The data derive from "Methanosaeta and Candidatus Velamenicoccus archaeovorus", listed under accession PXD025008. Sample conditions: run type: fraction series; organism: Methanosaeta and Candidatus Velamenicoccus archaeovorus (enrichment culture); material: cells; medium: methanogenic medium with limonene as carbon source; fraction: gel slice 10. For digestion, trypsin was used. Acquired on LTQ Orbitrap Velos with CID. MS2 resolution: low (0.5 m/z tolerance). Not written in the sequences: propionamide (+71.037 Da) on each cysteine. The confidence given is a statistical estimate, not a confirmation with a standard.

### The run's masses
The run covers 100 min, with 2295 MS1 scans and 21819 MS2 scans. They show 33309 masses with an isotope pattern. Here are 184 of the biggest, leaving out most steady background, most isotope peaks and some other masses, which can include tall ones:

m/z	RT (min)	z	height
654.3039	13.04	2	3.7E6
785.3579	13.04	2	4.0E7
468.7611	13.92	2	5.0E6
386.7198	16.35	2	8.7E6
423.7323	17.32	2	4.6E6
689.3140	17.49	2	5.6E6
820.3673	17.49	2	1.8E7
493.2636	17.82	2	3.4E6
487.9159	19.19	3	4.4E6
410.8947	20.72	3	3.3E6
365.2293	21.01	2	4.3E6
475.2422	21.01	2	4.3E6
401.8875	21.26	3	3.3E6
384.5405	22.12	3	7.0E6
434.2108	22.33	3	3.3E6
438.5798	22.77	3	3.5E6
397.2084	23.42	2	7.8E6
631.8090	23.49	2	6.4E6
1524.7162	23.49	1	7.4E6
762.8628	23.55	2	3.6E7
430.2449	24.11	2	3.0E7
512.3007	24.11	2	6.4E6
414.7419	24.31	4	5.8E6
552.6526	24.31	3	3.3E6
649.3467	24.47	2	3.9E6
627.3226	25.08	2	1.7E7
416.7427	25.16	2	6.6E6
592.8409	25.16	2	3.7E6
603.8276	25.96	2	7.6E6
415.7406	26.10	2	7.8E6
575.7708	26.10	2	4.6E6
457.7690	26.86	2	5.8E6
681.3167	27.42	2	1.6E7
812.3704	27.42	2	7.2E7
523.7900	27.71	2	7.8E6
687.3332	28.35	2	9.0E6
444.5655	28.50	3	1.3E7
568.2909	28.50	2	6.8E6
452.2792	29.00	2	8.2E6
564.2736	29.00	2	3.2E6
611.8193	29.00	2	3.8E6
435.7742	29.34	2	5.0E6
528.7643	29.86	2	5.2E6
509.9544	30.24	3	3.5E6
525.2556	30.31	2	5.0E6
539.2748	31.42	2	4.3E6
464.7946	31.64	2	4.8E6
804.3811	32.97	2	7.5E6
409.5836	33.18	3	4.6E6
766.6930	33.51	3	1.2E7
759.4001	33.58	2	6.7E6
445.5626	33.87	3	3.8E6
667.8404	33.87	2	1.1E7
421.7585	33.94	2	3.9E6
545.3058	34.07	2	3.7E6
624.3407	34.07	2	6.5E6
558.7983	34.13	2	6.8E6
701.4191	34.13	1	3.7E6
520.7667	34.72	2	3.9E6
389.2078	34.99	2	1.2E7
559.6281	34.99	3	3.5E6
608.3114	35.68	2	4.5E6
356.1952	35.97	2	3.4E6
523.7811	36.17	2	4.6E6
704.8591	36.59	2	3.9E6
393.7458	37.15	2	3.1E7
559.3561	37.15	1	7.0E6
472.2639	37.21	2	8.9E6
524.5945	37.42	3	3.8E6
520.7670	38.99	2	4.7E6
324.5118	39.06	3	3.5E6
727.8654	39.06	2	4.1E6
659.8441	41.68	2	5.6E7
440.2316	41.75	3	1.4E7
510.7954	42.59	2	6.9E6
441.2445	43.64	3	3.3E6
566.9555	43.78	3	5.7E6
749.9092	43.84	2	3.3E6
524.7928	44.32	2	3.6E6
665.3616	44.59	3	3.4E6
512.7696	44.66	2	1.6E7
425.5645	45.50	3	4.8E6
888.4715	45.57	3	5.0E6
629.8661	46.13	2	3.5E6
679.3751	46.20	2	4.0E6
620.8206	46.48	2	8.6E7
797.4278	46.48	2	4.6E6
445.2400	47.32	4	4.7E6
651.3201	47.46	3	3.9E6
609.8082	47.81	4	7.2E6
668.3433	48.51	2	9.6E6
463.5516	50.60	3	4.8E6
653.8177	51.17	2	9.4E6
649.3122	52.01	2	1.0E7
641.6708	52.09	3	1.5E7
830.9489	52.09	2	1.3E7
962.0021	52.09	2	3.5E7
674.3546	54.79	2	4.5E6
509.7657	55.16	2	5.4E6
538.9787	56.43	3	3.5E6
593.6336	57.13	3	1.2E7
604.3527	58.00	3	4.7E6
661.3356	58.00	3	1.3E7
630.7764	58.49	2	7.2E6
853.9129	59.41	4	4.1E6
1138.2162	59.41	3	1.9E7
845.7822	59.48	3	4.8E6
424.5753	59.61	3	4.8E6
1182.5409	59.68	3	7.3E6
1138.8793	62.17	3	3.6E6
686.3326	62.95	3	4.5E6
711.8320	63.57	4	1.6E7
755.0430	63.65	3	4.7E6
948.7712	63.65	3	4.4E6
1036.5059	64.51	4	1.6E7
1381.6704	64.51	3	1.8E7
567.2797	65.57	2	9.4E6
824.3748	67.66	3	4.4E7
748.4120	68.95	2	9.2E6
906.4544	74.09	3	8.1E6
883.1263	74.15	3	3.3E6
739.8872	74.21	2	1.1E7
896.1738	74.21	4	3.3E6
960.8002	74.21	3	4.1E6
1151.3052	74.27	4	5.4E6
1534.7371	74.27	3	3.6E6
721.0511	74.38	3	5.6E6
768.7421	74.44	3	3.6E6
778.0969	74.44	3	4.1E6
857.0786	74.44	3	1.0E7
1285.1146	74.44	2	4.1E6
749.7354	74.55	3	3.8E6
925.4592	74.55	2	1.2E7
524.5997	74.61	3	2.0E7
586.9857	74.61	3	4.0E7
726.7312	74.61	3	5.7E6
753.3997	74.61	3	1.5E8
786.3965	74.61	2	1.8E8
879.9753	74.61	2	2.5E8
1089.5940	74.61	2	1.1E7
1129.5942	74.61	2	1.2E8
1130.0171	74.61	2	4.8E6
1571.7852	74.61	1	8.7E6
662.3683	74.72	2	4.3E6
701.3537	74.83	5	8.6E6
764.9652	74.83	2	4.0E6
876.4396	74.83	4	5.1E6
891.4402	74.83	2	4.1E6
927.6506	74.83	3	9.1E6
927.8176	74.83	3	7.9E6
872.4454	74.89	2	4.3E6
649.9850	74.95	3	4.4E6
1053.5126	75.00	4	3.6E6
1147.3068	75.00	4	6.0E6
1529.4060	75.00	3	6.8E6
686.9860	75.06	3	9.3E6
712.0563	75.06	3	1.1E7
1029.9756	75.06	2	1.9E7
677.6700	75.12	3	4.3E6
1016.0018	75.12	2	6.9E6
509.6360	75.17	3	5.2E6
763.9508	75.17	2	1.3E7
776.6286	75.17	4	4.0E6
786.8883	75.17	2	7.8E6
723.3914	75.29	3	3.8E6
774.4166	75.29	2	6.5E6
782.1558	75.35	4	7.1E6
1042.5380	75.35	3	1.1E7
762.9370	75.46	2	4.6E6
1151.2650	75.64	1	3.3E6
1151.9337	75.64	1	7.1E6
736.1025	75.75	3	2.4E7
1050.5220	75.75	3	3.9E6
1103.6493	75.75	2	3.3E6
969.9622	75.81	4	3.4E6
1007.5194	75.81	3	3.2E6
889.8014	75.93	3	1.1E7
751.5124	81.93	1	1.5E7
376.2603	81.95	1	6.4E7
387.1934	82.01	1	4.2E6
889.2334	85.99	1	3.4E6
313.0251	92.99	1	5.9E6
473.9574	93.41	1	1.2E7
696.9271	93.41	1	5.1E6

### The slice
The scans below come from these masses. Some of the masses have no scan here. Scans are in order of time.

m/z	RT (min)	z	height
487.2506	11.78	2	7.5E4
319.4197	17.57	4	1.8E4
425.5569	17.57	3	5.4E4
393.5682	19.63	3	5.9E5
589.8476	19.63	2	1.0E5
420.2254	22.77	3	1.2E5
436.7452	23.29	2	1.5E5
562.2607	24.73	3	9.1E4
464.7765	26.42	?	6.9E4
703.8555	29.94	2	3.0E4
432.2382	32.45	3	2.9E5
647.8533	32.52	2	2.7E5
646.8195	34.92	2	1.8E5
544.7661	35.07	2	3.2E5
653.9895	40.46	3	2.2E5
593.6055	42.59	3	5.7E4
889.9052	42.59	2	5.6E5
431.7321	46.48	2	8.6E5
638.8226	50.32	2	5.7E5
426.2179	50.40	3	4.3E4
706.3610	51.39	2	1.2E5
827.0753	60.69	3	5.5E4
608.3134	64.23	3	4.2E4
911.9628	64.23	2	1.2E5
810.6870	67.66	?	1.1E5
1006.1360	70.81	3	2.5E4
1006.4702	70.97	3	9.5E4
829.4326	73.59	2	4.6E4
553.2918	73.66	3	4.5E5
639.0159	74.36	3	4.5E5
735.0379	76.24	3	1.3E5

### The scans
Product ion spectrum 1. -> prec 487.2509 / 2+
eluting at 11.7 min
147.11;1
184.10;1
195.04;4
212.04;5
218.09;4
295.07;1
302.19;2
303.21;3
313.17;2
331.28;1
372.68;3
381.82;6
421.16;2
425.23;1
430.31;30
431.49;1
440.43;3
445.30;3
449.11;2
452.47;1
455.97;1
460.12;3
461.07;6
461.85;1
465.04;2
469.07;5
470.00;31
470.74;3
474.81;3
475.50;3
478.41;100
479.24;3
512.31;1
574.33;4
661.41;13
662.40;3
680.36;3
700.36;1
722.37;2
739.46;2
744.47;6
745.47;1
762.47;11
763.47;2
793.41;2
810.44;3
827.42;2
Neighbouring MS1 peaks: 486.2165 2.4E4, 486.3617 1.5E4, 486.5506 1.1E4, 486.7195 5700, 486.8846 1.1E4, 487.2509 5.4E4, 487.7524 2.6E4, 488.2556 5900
Peak identities: 147.11 y1 +K; 218.09 y2 +A; 331.28 y3 +I; 445.30 y4 +N; 574.33 y5 +E; 661.41 y6 +S; 762.47 y7 +T; 381.82 y7(2+); 430.31 y8(2+) +P; 212.04 b2 +NP; 313.17 b3 +T; 827.42 b8; 744.47 y7-18; 195.04 b2-17; 739.46 b7-17; 810.44 b8-17; 478.41 precursor-18(2+); 662.40 y6 13C; 763.47 y7 13C
Putative IDs:
1. NPTSENIAK	99%

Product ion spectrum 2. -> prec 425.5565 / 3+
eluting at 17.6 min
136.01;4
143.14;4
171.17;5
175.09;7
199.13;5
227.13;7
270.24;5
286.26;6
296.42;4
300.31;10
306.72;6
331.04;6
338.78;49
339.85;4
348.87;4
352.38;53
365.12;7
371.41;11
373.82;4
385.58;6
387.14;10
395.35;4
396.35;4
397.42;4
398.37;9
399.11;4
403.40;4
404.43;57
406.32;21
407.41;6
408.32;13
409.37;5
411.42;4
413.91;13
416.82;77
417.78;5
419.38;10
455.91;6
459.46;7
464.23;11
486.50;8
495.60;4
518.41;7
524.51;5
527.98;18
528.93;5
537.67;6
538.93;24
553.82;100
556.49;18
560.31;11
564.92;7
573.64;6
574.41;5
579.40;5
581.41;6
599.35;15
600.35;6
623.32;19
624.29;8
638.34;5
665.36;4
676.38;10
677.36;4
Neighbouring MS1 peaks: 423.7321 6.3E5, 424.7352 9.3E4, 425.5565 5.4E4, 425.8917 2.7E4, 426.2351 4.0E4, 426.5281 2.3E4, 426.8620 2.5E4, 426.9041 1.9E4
Peak identities: 365.12 y3 +AM[Oxidation]K; 464.23 y4 +V; 676.38 y6 +PD; 338.78 y6(2+); 527.98 y9(2+) +HKI; 352.38 y9(3+); 556.49 y10(2+) +G; 599.35 b5; 300.31 b5(2+); 406.32 b7(2+) +PD; 600.35 b5 13C; 677.36 y6 13C
Putative IDs:
1. YGHKIPDVAM[Oxidation]K	99%

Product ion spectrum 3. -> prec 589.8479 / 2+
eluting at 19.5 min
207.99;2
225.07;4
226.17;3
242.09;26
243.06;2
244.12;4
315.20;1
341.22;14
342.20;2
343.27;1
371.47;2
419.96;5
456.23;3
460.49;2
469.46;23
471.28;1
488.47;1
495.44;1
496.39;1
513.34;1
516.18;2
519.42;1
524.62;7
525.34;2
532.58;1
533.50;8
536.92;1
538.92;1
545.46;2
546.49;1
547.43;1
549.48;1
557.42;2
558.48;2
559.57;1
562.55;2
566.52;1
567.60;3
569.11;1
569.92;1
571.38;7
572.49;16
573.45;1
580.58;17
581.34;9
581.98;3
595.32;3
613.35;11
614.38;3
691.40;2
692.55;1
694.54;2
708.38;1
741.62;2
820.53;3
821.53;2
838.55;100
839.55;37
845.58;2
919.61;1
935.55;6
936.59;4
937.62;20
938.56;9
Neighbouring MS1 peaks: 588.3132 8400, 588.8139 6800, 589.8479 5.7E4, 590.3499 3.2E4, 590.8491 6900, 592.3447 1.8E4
Peak identities: 244.12 y2 +PK; 613.35 y6; 371.47 y7(2+) +K; 838.55 y8 +P; 419.96 y8(2+); 937.62 y9 +V; 469.46 y9(2+); 533.50 y10(2+) +Q; 242.09 b2 +IQ; 341.22 b3 +V; 935.55 b9; 595.32 y6-18; 820.53 y8-18; 225.07 b2-17; 580.58 precursor-18(2+); 614.38 y6 13C; 839.55 y8 13C; 936.59 b9 13C; 938.56 y9 13C
Putative IDs:
1. IQVPKPSNAPK	99%

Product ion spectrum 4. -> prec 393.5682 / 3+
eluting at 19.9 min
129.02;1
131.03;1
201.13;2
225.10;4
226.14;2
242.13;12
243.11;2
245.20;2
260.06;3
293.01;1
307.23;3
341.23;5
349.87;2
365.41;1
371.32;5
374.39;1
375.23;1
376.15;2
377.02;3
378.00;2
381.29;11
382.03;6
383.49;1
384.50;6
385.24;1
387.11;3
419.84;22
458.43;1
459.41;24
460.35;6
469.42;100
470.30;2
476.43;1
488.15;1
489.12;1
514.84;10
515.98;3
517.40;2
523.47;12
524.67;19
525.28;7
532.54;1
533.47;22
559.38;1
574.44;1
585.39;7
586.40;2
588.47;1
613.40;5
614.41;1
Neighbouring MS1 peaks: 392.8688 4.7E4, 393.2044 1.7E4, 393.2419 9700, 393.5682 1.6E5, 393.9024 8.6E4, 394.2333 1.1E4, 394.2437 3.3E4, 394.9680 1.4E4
Same neutral mass as scan 3, in a different charge state and at about the same time. The peaks in common include scan 3's b2, b3, y6, y7(2+), y8(2+), y9(2+) and y10(2+).
Peak identities: 613.40 y6; 371.32 y7(2+) +K; 419.84 y8(2+) +P; 469.42 y9(2+) +V; 533.47 y10(2+) +Q; 242.13 b2 +IQ; 341.23 b3 +V; 225.10 b2-17; 459.41 b9-18(2+); 524.67 y10-18(2+) or y10-17(2+); 614.41 y6 13C
Putative IDs:
1. IQVPKPSNAPK	99%

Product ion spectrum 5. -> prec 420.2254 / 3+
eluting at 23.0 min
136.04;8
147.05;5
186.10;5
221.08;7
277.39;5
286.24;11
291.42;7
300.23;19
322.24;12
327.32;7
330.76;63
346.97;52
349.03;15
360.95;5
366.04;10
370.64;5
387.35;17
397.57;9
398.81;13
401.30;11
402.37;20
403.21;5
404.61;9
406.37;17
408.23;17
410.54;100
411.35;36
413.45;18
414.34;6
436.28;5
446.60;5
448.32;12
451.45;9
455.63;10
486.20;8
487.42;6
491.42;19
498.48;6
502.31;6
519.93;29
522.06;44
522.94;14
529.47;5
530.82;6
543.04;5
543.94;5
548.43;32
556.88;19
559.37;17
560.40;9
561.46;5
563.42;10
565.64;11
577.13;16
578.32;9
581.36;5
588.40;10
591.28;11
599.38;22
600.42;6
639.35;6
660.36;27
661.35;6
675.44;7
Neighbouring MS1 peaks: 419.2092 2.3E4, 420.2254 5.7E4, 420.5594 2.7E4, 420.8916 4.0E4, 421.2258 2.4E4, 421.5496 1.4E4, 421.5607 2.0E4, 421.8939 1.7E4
Compared with scan 2, this peptide measures about 15.99 Da lighter. The peaks in common include scan 2's b5, b5(2+) and b7(2+). Shifted by that mass, divided by the ion's charge: scan 2's y4 to 448.32, y6 to 660.36, y6(2+) to 330.76, y9(2+) to 519.93, y9(3+) to 346.97.
Peak identities: 147.05 y1 +K; 448.32 y4 +VAM; 563.42 y5 +D; 660.36 y6 +P; 330.76 y6(2+); 387.35 y7(2+) +I; 451.45 y8(2+) +K; 519.93 y9(2+) +H; 346.97 y9(3+); 548.43 y10(2+) +G; 221.08 b2 +YG; 486.20 b4 +HK; 599.38 b5 +I; 300.23 b5(2+); 406.37 b7(2+) +PD; 455.63 b8(2+) +V; 491.42 b9(2+) +A; 556.88 b10(2+) +M; 581.36 b5-18; 349.03 y3 or b6(2+); 136.04 Y immonium; 600.42 b5 13C; 661.35 y6 13C
Putative IDs:
1. YGHKIPDVAMK	99%

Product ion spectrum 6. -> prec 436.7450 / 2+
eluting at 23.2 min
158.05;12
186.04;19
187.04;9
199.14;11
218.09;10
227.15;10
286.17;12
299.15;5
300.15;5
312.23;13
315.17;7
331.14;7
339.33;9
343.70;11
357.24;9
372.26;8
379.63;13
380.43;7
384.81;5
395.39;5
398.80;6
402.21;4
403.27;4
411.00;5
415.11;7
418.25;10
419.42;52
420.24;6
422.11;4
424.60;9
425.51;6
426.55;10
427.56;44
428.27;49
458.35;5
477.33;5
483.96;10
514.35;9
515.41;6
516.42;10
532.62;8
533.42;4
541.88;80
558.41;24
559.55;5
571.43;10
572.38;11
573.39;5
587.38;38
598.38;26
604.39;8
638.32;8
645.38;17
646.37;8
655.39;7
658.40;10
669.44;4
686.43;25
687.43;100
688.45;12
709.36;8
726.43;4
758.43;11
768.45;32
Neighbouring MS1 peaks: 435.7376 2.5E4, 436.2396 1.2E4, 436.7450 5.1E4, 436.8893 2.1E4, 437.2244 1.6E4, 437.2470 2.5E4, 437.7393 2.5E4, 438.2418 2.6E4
Peak identities: 218.09 y2 +AK; 331.14 y3 +L; 558.41 y5 +NI; 686.43 y6 +Q; 343.70 y6(2+); 372.26 y7(2+) +G; 315.17 b3 +EGQ; 655.39 b6 +NIL; 669.44 y6-17; 638.32 b6-17; 709.36 b7-17; 427.56 precursor-18(2+); 559.55 y5 13C
Putative IDs:
1. EGQNILAK	80%

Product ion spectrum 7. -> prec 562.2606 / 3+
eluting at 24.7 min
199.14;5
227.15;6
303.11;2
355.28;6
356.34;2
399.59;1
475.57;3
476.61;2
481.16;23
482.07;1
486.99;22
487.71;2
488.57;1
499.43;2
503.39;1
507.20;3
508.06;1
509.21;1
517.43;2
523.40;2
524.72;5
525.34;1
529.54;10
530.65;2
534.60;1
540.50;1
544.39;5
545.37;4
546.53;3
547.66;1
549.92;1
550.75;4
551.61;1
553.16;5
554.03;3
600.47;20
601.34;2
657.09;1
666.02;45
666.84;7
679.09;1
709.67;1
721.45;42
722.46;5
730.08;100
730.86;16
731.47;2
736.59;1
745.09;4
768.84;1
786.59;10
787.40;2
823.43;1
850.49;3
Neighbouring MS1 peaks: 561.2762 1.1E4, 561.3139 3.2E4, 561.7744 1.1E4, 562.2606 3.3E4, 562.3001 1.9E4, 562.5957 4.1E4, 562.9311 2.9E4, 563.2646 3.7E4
Peak identities: 507.20 y9(2+); 600.47 y11(2+) +AD; 666.02 y12(2+) +M; 730.08 y13(2+) +Q; 486.99 y13(3+); 524.72 y14(3+) +L; 227.15 b2 +IL; 355.28 b3 +Q; 481.16 y13-18(3+); 199.14 a2; 786.59 y14(2+) or b7; 356.34 b3 13C
Putative IDs:
1. ILQMADNTGANDEHR	90%

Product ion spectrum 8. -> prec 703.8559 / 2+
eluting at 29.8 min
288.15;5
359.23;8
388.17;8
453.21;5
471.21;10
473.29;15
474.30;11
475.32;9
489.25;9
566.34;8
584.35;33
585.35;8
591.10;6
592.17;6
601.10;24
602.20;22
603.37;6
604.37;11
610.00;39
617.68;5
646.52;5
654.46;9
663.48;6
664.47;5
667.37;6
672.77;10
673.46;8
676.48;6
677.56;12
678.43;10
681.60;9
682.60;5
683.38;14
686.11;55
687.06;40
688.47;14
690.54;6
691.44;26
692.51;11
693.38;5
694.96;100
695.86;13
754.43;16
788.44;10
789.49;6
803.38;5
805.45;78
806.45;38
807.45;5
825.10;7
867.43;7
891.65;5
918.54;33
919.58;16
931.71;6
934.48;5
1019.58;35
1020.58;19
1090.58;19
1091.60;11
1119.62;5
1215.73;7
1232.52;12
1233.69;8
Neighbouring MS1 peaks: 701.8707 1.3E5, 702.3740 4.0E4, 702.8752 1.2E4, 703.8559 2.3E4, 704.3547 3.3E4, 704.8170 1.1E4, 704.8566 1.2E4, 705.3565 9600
Peak identities: 288.15 y2 +IR; 359.23 y3 +A; 473.29 y4 +N; 604.37 y5 +M; 691.44 y6 +S; 805.45 y7 +N; 918.54 y8 +I; 1019.58 y9 +T; 1090.58 y10 +A; 610.00 y11(2+) +Q; 388.17 b4; 489.25 b5 +T; 803.38 b8 +INS; 934.48 b9 +M; 1119.62 b11 +NA; 1232.52 b12 +I; 673.46 y6-18; 788.44 y7-17; 471.21 b5-18; 584.35 b6-18; 1215.73 b12-17; 694.96 precursor-18(2+); 692.51 y6 13C; 789.49 y7-17 13C; 806.45 y7 13C; 919.58 y8 13C; 1020.58 y9 13C; 1091.60 y10 13C; 1233.69 b12 13C
Putative IDs:
1. TSQATINSMNAIR	99%

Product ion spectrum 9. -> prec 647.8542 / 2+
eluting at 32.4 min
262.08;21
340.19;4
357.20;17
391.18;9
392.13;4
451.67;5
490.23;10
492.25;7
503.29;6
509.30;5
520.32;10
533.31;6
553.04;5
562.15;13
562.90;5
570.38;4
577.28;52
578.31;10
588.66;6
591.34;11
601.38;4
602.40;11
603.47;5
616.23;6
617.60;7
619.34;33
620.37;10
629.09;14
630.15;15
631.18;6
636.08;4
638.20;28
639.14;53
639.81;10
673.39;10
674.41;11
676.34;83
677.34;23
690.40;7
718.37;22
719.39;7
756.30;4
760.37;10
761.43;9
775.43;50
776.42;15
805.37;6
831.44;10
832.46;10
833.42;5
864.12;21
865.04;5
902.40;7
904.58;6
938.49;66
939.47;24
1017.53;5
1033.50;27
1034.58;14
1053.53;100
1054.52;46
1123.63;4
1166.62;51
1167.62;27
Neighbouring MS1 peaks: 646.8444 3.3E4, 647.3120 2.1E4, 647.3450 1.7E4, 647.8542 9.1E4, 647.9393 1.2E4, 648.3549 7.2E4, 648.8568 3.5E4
Peak identities: 262.08 y2 +SR; 391.18 y3 +E; 490.23 y4 +V; 577.28 y5 +S; 676.34 y6 +V; 775.43 y7 +V; 938.49 y8 +Y; 1053.53 y9 +D; 1166.62 y10 +I; 357.20 b3 +KID; 520.32 b4 +Y; 619.34 b5 +V; 718.37 b6 +V; 805.37 b7 +S; 904.58 b8 +V; 1033.50 b9 +E; 340.19 b3-17; 503.29 b4-17; 601.38 b5-18; 602.40 b5-17; 492.25 a4; 591.34 a5; 690.40 a6; 639.14 precursor-18(2+); 639.81 precursor-17(2+); 578.31 y5 13C; 603.47 b5-17 13C; 620.37 b5 13C; 677.34 y6 13C; 719.39 b6 13C; 776.42 y7 13C; 939.47 y8 13C; 1034.58 b9 13C; 1054.52 y9 13C; 1167.62 y10 13C
Putative IDs:
1. KIDYVVSVESR	99%

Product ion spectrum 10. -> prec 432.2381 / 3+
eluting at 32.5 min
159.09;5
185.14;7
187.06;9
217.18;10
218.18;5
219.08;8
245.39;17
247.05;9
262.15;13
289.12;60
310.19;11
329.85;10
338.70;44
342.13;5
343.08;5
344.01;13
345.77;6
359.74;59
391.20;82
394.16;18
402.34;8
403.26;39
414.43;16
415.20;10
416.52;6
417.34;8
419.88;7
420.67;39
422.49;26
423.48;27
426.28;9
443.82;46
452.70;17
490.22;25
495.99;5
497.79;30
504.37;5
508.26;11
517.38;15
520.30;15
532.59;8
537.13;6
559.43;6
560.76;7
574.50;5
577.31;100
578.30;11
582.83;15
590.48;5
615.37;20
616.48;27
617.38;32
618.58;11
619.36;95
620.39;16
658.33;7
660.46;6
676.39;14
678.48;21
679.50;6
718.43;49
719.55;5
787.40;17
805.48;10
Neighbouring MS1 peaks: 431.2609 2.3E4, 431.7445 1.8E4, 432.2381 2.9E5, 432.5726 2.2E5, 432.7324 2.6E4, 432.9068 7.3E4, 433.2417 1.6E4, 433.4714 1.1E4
Same neutral mass as scan 9, in a different charge state and at about the same time. The peaks in common include scan 9's b5, b6, b7, y2, y3, y4, y5 and y6.
Peak identities: 262.15 y2 +SR; 391.20 y3 +E; 490.22 y4 +V; 577.31 y5 +S; 289.12 y5(2+); 676.39 y6 +V; 338.70 y6(2+); 520.30 b4; 619.36 b5 +V; 310.19 b5(2+); 718.43 b6 +V; 359.74 b6(2+); 805.48 b7 +S; 403.26 b7(2+); 452.70 b8(2+) +V; 517.38 b9(2+) +E; 560.76 b10(2+) +S; 658.33 y6-18; 329.85 y6-18(2+); 787.40 b7-18; 443.82 b8-18(2+); 508.26 b9-18(2+); 426.28 precursor-18(3+); 578.30 y5 13C; 620.39 b5 13C; 719.55 b6 13C
Putative IDs:
1. KIDYVVSVESR	99%

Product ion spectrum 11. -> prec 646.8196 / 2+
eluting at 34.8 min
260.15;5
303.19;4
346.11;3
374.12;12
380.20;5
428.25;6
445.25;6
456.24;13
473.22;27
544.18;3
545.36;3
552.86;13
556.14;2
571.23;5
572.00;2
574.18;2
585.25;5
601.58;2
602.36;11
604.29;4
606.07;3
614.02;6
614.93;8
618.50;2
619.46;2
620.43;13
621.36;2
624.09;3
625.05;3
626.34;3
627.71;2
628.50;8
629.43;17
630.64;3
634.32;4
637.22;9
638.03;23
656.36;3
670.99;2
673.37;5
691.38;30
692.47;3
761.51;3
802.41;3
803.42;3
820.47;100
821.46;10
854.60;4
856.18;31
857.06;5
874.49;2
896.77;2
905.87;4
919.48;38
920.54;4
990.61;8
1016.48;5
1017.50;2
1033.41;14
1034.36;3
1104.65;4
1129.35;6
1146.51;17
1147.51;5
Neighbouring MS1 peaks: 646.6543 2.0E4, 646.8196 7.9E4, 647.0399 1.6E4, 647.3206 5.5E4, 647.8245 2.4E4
Peak identities: 260.15 y2 +LK; 620.43 y5 +M[Oxidation]NV; 691.38 y6 +A; 820.47 y7 +E; 919.48 y8 +V; 990.61 y9 +A; 1104.65 y10 +N; 552.86 y10(2+); 303.19 b3 +GMN; 374.12 b4 +A; 1033.41 b10; 1146.51 b11 +L; 585.25 b6-17; 656.36 b7-17; 1016.48 b10-17; 346.11 a4; 445.25 a5; 456.24 b5-17 or y4-17; 473.22 b5 or y4; 602.36 b6 or y5-18; 638.03 precursor-18(2+); 621.36 y5 13C; 692.47 y6 13C; 821.46 y7 13C; 920.54 y8 13C; 1017.50 b10-17 13C; 1034.36 b10 13C; 1147.51 b11 13C
Putative IDs:
1. GMNAVEAM[Oxidation]NVLK	99%

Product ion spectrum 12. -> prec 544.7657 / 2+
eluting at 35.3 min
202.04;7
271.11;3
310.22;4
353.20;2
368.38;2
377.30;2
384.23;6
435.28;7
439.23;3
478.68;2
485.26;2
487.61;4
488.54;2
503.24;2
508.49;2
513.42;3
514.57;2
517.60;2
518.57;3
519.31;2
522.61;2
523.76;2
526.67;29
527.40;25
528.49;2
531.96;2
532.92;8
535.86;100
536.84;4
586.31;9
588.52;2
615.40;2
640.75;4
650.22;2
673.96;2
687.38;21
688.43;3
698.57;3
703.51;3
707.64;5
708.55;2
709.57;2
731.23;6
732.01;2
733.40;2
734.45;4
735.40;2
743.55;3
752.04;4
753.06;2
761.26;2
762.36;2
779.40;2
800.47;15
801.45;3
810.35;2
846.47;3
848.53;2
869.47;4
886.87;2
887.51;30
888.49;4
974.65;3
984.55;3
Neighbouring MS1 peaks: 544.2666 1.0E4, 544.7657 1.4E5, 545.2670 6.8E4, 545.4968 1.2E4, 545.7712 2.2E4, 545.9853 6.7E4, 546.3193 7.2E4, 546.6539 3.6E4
Peak identities: 310.22 y2 +YK; 439.23 y3 +E; 586.31 y4 +F; 687.38 y5 +T; 800.47 y6 +L; 887.51 y7 +S; 974.65 y8 +S; 202.04 b2 +NS; 503.24 b5 +SLT; 779.40 b7 +FE; 869.47 y7-18; 271.11 b3-18; 384.23 b4-18; 485.26 b5-18; 535.86 precursor-18(2+); 688.43 y5 13C; 801.45 y6 13C; 888.49 y7 13C
Putative IDs:
1. NSSLTFEYK	99%

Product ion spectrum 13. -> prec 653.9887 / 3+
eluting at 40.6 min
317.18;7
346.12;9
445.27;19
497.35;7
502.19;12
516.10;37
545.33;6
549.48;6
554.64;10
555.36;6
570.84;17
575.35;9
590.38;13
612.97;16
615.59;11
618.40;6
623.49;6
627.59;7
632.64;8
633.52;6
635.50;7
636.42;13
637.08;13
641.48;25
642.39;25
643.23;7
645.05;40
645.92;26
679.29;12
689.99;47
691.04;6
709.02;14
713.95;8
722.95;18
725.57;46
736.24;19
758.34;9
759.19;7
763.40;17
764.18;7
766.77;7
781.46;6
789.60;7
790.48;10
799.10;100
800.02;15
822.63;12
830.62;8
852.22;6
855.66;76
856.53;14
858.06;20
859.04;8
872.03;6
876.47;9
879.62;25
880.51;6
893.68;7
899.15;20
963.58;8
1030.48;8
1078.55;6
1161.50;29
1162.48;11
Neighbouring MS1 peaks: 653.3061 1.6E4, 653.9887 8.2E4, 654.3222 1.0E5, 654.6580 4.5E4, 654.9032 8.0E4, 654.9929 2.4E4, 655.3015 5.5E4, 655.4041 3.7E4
Peak identities: 317.18 y3 +AAR; 445.27 y4 +Q; 516.10 y5 +A; 679.29 y6 +Y; 736.24 y7 +G; 497.35 y9(2+) +KE; 554.64 y10(2+) +D; 590.38 y11(2+) +A; 689.99 y13(2+) +AQ; 725.57 y14(2+) +A; 799.10 y15(2+) +F; 855.66 y16(2+) +I; 570.84 y16(3+); 899.15 y17(2+) +S; 781.46 b7; 852.22 b8 +A; 612.97 b11(2+) +DKE; 641.48 b12(2+) +G; 722.95 b13(2+) +Y; 758.34 b14(2+) +A; 822.63 b15(2+) +Q; 858.06 b16(2+) +A; 346.12 b3-18; 763.40 b7-18
Putative IDs:
1. YSIFAAQADKEGYAQAAR	99%

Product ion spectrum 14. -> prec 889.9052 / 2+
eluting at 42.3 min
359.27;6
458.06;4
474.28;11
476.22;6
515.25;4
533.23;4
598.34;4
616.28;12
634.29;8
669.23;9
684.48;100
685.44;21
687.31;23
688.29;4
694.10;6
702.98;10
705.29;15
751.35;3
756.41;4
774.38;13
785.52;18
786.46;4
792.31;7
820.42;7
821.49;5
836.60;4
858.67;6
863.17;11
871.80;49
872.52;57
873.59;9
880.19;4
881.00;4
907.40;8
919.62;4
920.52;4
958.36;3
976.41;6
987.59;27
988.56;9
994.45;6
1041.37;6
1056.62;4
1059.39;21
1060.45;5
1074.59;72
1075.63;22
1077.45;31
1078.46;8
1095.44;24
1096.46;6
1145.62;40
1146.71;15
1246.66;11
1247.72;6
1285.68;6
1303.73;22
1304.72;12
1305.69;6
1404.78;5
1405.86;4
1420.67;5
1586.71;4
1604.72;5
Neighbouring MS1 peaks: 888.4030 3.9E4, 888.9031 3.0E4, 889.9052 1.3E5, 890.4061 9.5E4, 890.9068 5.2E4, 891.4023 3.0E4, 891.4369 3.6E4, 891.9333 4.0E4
Peak identities: 359.27 y3 +ALR; 474.28 y4 +D; 684.48 y6 +PI; 785.52 y7 +T; 872.52 y8 +S; 987.59 y9 +D; 1074.59 y10 +S; 1145.62 y11 +A; 1246.66 y12 +T; 1303.73 y13 +G; 1404.78 y14 +T; 702.98 y14(2+); 476.22 b5; 533.23 b6 +G; 634.29 b7 +T; 705.29 b8 +A; 792.31 b9 +S; 907.40 b10 +D; 994.45 b11 +S; 1095.44 b12 +T; 1420.67 b15 +PID; 1604.72 b17 +AL; 1056.62 y10-18; 1285.68 y13-18; 751.35 y15-18(2+); 458.06 b5-18; 515.25 b6-18; 616.28 b7-18; 687.31 b8-18; 774.38 b9-18; 976.41 b11-18; 1077.45 b12-18; 1586.71 b17-18; 881.00 precursor-18(2+); 685.44 y6 13C; 786.46 y7 13C; 873.59 y8 13C; 988.56 y9 13C; 1075.63 y10 13C; 1096.46 b12 13C; 1146.71 y11 13C; 1247.72 y12 13C; 1304.72 y13 13C; 1405.86 y14 13C
Putative IDs:
1. SGDDTGTASDSTPIDALR	99%

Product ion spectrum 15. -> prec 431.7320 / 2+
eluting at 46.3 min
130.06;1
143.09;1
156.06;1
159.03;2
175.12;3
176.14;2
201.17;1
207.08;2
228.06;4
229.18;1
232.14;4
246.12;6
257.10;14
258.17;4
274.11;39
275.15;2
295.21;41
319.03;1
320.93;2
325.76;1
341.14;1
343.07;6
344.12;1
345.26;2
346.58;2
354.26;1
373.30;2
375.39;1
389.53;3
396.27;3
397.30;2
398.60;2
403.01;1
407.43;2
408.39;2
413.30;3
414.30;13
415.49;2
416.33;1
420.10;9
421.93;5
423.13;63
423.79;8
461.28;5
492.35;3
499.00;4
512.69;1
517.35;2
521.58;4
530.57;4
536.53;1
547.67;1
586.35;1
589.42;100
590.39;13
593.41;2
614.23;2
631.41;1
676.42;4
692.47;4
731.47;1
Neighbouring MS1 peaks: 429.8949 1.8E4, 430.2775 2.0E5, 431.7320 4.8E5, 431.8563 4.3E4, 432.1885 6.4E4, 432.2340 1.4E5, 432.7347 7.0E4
Peak identities: 175.12 y1 +R; 232.14 y2 +G; 345.26 y3 +I; 492.35 y4 +F; 589.42 y5 +P; 295.21 y5(2+); 676.42 y6 +S; 274.11 b2 +WS; 257.10 b2-17; 246.12 a2; 423.13 precursor-18(2+); 590.39 y5 13C
Putative IDs:
1. WSPFIGR	99%

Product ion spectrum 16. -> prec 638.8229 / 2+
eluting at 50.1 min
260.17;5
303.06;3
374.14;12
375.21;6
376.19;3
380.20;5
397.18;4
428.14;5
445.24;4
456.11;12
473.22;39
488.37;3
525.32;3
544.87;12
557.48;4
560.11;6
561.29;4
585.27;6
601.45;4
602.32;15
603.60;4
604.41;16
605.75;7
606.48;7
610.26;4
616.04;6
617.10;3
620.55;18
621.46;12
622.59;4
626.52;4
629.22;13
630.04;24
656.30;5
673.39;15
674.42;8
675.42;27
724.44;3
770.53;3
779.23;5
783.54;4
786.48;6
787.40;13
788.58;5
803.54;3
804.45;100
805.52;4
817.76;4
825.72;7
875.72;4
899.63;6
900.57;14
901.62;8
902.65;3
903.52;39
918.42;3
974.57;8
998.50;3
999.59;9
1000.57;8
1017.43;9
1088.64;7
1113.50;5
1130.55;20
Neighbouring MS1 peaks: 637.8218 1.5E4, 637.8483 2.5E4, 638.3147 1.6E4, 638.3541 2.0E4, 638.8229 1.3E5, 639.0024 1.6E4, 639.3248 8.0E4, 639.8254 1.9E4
Against scan 11, this peptide measures about 15.99 Da lighter. Shared peaks include that scan's b3, b4 and y2. Shifted by that mass: that scan's b10 to 1017.43, b11 to 1130.55, y5 to 604.41, y6 to 675.42, y7 to 804.45.
Peak identities: 260.17 y2 +LK; 604.41 y5 +MNV; 675.42 y6 +A; 804.45 y7 +E; 903.52 y8 +V; 974.57 y9 +A; 1088.64 y10 +N; 544.87 y10(2+); 303.06 b3 +GMN; 374.14 b4 +A; 473.22 b5 +V; 602.32 b6 +E; 673.39 b7 +A; 918.42 b9 +MN; 1017.43 b10 +V; 1130.55 b11 +L; 456.11 b5-17; 585.27 b6-17; 656.30 b7-17; 999.59 b10-18; 1113.50 b11-17; 445.24 a5; 787.40 y7-17 or b8-17; 630.04 precursor-18(2+); 674.42 b7 13C; 805.52 y7 13C
Putative IDs:
1. GMNAVEAMNVLK	99%

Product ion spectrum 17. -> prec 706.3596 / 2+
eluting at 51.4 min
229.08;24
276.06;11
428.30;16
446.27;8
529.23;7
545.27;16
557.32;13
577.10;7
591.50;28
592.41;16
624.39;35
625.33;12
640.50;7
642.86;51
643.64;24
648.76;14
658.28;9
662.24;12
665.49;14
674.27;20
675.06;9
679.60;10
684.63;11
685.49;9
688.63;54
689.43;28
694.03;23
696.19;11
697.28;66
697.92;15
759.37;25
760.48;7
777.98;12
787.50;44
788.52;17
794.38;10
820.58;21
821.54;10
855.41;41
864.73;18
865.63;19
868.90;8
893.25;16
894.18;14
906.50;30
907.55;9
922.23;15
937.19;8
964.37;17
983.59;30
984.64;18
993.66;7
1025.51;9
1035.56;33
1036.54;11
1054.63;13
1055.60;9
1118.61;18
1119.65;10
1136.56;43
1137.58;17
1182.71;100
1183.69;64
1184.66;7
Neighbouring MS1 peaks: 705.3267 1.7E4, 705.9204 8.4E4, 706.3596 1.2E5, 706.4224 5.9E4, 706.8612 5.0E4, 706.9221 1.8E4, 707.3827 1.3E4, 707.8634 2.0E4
Peak identities: none made
Putative IDs: unidentified

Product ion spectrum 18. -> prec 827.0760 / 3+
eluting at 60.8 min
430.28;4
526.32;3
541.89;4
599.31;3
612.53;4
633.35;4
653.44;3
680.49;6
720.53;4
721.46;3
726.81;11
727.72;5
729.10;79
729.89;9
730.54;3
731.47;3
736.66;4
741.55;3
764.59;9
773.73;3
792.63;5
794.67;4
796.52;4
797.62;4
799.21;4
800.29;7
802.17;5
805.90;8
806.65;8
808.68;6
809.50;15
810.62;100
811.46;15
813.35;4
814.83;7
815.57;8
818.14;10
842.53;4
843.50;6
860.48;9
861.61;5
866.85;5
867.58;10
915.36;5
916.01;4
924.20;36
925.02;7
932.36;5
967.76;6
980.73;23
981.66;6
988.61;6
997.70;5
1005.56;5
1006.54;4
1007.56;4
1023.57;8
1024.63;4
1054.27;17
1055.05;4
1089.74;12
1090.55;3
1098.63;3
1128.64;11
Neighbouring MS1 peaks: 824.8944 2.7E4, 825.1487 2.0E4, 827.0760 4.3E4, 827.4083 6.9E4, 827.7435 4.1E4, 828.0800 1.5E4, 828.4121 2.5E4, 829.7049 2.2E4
Peak identities: 430.28 y4; 680.49 y12(2+); 729.10 y13(2+) +P; 810.62 y14(2+) +Y; 924.20 y16(2+) +NI; 980.73 y17(2+) +L; 1054.27 y18(2+) +M[Oxidation]; 1089.74 y19(2+) +A; 726.81 y19(3+); 764.59 y20(3+) +L; 633.35 b6; 860.48 b8 +NI; 1023.57 b9 +Y; 861.61 b8 13C; 1024.63 b9 13C
Putative IDs:
1. TSLAM[Oxidation]LNIYPYNN[Deamidated]GHIMVAPSR	90%

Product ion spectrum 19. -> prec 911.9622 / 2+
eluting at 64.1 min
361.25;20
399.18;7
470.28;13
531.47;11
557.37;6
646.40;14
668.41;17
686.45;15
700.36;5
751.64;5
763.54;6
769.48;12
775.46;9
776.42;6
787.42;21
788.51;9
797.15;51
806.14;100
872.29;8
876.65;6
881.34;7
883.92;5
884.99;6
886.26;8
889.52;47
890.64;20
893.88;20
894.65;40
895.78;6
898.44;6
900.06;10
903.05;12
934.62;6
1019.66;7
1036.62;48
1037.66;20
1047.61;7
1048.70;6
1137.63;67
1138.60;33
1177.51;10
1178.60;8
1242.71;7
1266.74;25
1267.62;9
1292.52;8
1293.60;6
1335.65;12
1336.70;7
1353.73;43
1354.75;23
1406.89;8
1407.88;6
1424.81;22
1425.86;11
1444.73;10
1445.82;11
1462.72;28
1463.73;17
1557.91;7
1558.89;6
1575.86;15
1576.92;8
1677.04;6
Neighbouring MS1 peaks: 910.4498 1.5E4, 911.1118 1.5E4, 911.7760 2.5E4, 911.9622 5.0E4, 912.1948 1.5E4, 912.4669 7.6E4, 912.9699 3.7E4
Peak identities: 361.25 y3 +LTK; 531.47 y5 +GI; 646.40 y6 +D; 775.46 y7 +E; 889.52 y8 +N; 1036.62 y9 +F; 1137.63 y10 +T; 1266.74 y11 +E; 1353.73 y12 +S; 1424.81 y13 +A; 806.14 y14(2+) +W; 399.18 b3 +VLW; 470.28 b4 +A; 557.37 b5 +S; 686.45 b6 +E; 787.42 b7 +T; 934.62 b8 +F; 1177.51 b10 +NE; 1292.52 b11 +D; 1462.72 b13 +GI; 1575.86 b14 +L; 1677.04 b15 +T; 1019.66 y9-17; 1335.65 y12-18; 797.15 y14-18(2+); 668.41 b6-18; 769.48 b7-18; 1444.73 b13-18; 1557.91 b14-18; 903.05 precursor-18(2+); 788.51 b7 13C; 890.64 y8 13C; 1037.66 y9 13C; 1138.60 y10 13C; 1178.60 b10 13C; 1267.62 y11 13C; 1293.60 b11 13C; 1354.75 y12 13C; 1425.86 y13 13C; 1463.73 b13 13C; 1576.92 b14 13C
Putative IDs:
1. VLWASETFNEDGILTK	99%

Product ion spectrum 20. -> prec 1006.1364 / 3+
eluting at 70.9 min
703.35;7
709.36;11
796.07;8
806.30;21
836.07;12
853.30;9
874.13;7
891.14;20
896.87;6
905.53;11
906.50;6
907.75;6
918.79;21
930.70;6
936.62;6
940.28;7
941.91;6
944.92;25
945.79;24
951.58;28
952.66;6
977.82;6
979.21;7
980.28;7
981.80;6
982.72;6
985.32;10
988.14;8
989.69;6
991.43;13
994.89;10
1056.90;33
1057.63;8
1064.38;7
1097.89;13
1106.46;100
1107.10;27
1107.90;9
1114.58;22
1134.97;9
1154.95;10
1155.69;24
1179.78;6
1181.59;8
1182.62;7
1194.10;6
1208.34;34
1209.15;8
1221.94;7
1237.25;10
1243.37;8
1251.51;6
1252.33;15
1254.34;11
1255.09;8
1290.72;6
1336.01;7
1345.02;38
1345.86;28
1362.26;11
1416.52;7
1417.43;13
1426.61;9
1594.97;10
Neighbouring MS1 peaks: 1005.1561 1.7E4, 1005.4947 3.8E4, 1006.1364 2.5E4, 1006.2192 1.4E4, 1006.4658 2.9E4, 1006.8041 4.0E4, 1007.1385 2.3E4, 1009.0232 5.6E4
Peak identities: 806.30 y6; 905.53 y7 +V; 1181.59 y9 +YL; 1426.61 y11 +NM; 1154.95 y20(2+); 709.36 b7; 703.35 b14(2+); 796.07 b16(2+) +NA; 853.30 b17(2+) +N; 918.79 b18(2+) +M; 1056.90 b20(2+) +YL; 1106.46 b21(2+) +V; 1134.97 b22(2+) +G; 1208.34 b23(2+) +M[Oxidation]; 1251.51 b24(2+) +S; 1345.02 b25(2+) +W; 1417.43 b26-18(2+); 906.50 y7 13C; 1182.62 y9 13C
Putative IDs:
1. HVSNASIKEPN[Deamidated]GGINANMYLVGM[Oxidation]SWYF	70%

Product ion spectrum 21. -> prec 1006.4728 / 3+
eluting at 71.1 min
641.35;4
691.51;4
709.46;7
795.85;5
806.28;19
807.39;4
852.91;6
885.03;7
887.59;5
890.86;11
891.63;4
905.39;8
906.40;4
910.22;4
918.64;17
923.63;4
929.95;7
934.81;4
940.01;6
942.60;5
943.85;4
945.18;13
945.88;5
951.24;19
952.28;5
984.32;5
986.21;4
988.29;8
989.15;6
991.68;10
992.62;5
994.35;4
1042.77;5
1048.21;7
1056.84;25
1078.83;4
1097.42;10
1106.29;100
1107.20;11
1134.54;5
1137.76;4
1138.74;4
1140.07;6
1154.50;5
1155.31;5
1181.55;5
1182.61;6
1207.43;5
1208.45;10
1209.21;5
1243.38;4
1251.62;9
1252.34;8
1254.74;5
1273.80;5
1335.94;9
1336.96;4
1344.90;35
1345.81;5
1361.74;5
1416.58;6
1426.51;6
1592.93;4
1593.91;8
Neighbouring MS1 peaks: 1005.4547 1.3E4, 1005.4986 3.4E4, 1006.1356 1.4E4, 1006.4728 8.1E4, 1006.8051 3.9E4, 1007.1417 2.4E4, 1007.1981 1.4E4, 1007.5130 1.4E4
Peak identities: 806.28 y6; 905.39 y7 +V; 1181.55 y9 +YL; 1154.50 y20(2+); 1254.74 y22(2+) +SI; 709.46 b7; 795.85 b16(2+); 852.91 b17(2+) +N; 918.64 b18(2+) +M; 1056.84 b20(2+) +YL; 1106.29 b21(2+) +V; 1134.54 b22(2+) +G; 1208.45 b23(2+) +M[Oxidation]; 1251.62 b24(2+) +S; 1344.90 b25(2+) +W; 951.24 b26(3+) +Y; 1097.42 b21-18(2+) or b21-17(2+); 807.39 y6 13C; 906.40 y7 13C
Putative IDs:
1. HVSNASIKEPN[Deamidated]GGINANMYLVGM[Oxidation]SWYF with an M+1 precursor	45%
2. HVSNASIKEPNGGIN[Deamidated]ANMYLVGM[Oxidation]SWYF with an M+1 precursor	10%

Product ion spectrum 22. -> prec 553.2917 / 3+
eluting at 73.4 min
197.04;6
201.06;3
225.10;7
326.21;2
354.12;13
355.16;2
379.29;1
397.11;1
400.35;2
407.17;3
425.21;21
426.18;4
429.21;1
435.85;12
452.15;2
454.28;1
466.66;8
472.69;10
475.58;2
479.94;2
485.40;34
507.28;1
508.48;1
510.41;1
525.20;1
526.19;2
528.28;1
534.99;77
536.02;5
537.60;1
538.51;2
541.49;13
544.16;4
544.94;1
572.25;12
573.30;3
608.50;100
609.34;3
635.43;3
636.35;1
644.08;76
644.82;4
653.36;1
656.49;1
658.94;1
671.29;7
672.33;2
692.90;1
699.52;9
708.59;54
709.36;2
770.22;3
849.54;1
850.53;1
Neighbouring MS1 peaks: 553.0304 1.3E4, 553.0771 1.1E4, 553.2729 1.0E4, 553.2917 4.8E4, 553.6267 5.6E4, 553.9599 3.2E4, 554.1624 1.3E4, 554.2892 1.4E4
Peak identities: 435.85 y8(2+); 485.40 y9(2+) +V; 534.99 y10(2+) +V; 608.50 y11(2+) +F; 644.08 y12(2+) +A; 708.59 y13(2+) +E; 472.69 y13(3+); 699.52 y13-18(2+); 225.10 b2-18; 354.12 b3-18; 425.21 b4-18; 572.25 b5-18; 671.29 b6-18; 355.16 b3-18 13C; 426.18 b4-18 13C; 573.30 b5-18 13C; 672.33 b6-18 13C
Putative IDs:
1. ELEAFVVAMDHLGVK	99%

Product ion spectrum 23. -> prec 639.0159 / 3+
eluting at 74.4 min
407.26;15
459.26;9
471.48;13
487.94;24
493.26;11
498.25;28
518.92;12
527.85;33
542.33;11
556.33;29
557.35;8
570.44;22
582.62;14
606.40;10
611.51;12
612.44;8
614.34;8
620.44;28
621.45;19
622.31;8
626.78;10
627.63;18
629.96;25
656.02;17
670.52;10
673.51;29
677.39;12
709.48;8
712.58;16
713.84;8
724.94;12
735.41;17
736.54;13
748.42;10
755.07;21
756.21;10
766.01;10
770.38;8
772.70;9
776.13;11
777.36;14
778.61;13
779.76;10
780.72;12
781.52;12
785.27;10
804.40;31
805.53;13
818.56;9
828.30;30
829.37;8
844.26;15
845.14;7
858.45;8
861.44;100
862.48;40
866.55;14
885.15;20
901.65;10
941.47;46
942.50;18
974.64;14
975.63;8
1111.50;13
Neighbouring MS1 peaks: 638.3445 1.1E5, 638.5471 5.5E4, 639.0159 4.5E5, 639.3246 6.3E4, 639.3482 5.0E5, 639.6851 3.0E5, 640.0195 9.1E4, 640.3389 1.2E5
Peak identities: 407.26 y3 +FLK; 570.44 y4 +Y; 804.40 y6 +YA; 861.44 y7 +G; 974.64 y8 +L; 487.94 y8(2+); 709.48 y13(2+); 766.01 y14(2+) +I; 498.25 b6; 941.47 b11; 471.48 b11(2+); 527.85 b12(2+) +L; 1111.50 b13 +G; 556.33 b13(2+); 673.51 b15(2+) +YA; 755.07 b16(2+) +Y; 828.30 b17(2+) or b10; 885.15 b18(2+) or y17-18(2+); 805.53 y6 13C; 862.48 y7 13C; 942.50 b11 13C; 975.63 y8 13C
Putative IDs:
1. AGQGAITTAGILGYAYFLK	90%

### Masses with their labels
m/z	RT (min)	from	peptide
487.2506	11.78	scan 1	NPTSENIAK
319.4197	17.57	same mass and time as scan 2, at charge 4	YGHKIPDVAM[Oxidation]K
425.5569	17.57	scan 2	YGHKIPDVAM[Oxidation]K
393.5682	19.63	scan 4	IQVPKPSNAPK
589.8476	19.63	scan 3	IQVPKPSNAPK
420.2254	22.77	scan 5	YGHKIPDVAMK
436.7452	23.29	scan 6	EGQNILAK (uncertain)
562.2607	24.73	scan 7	ILQMADNTGANDEHR
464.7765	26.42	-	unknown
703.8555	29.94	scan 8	TSQATINSMNAIR
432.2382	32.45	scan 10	KIDYVVSVESR
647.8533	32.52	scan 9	KIDYVVSVESR
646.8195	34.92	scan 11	GMNAVEAM[Oxidation]NVLK
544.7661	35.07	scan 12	NSSLTFEYK
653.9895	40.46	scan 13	YSIFAAQADKEGYAQAAR
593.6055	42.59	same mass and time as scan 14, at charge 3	SGDDTGTASDSTPIDALR
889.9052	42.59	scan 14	SGDDTGTASDSTPIDALR
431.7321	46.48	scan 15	WSPFIGR
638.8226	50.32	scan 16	GMNAVEAMNVLK
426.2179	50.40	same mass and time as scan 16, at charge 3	GMNAVEAMNVLK
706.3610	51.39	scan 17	unknown
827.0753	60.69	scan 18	TSLAM[Oxidation]LNIYPYNN[Deamidated]GHIMVAPSR
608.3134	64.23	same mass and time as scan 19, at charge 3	VLWASETFNEDGILTK
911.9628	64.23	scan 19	VLWASETFNEDGILTK
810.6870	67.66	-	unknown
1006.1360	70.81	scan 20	HVSNASIKEPN[Deamidated]GGINANMYLVGM[Oxidation]SWYF (uncertain)
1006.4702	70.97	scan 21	HVSNASIKEPN[Deamidated]GGINANMYLVGM[Oxidation]SWYF with an M+1 precursor (only a guess)
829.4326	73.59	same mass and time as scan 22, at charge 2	ELEAFVVAMDHLGVK
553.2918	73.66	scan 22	ELEAFVVAMDHLGVK
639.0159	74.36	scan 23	AGQGAITTAGILGYAYFLK
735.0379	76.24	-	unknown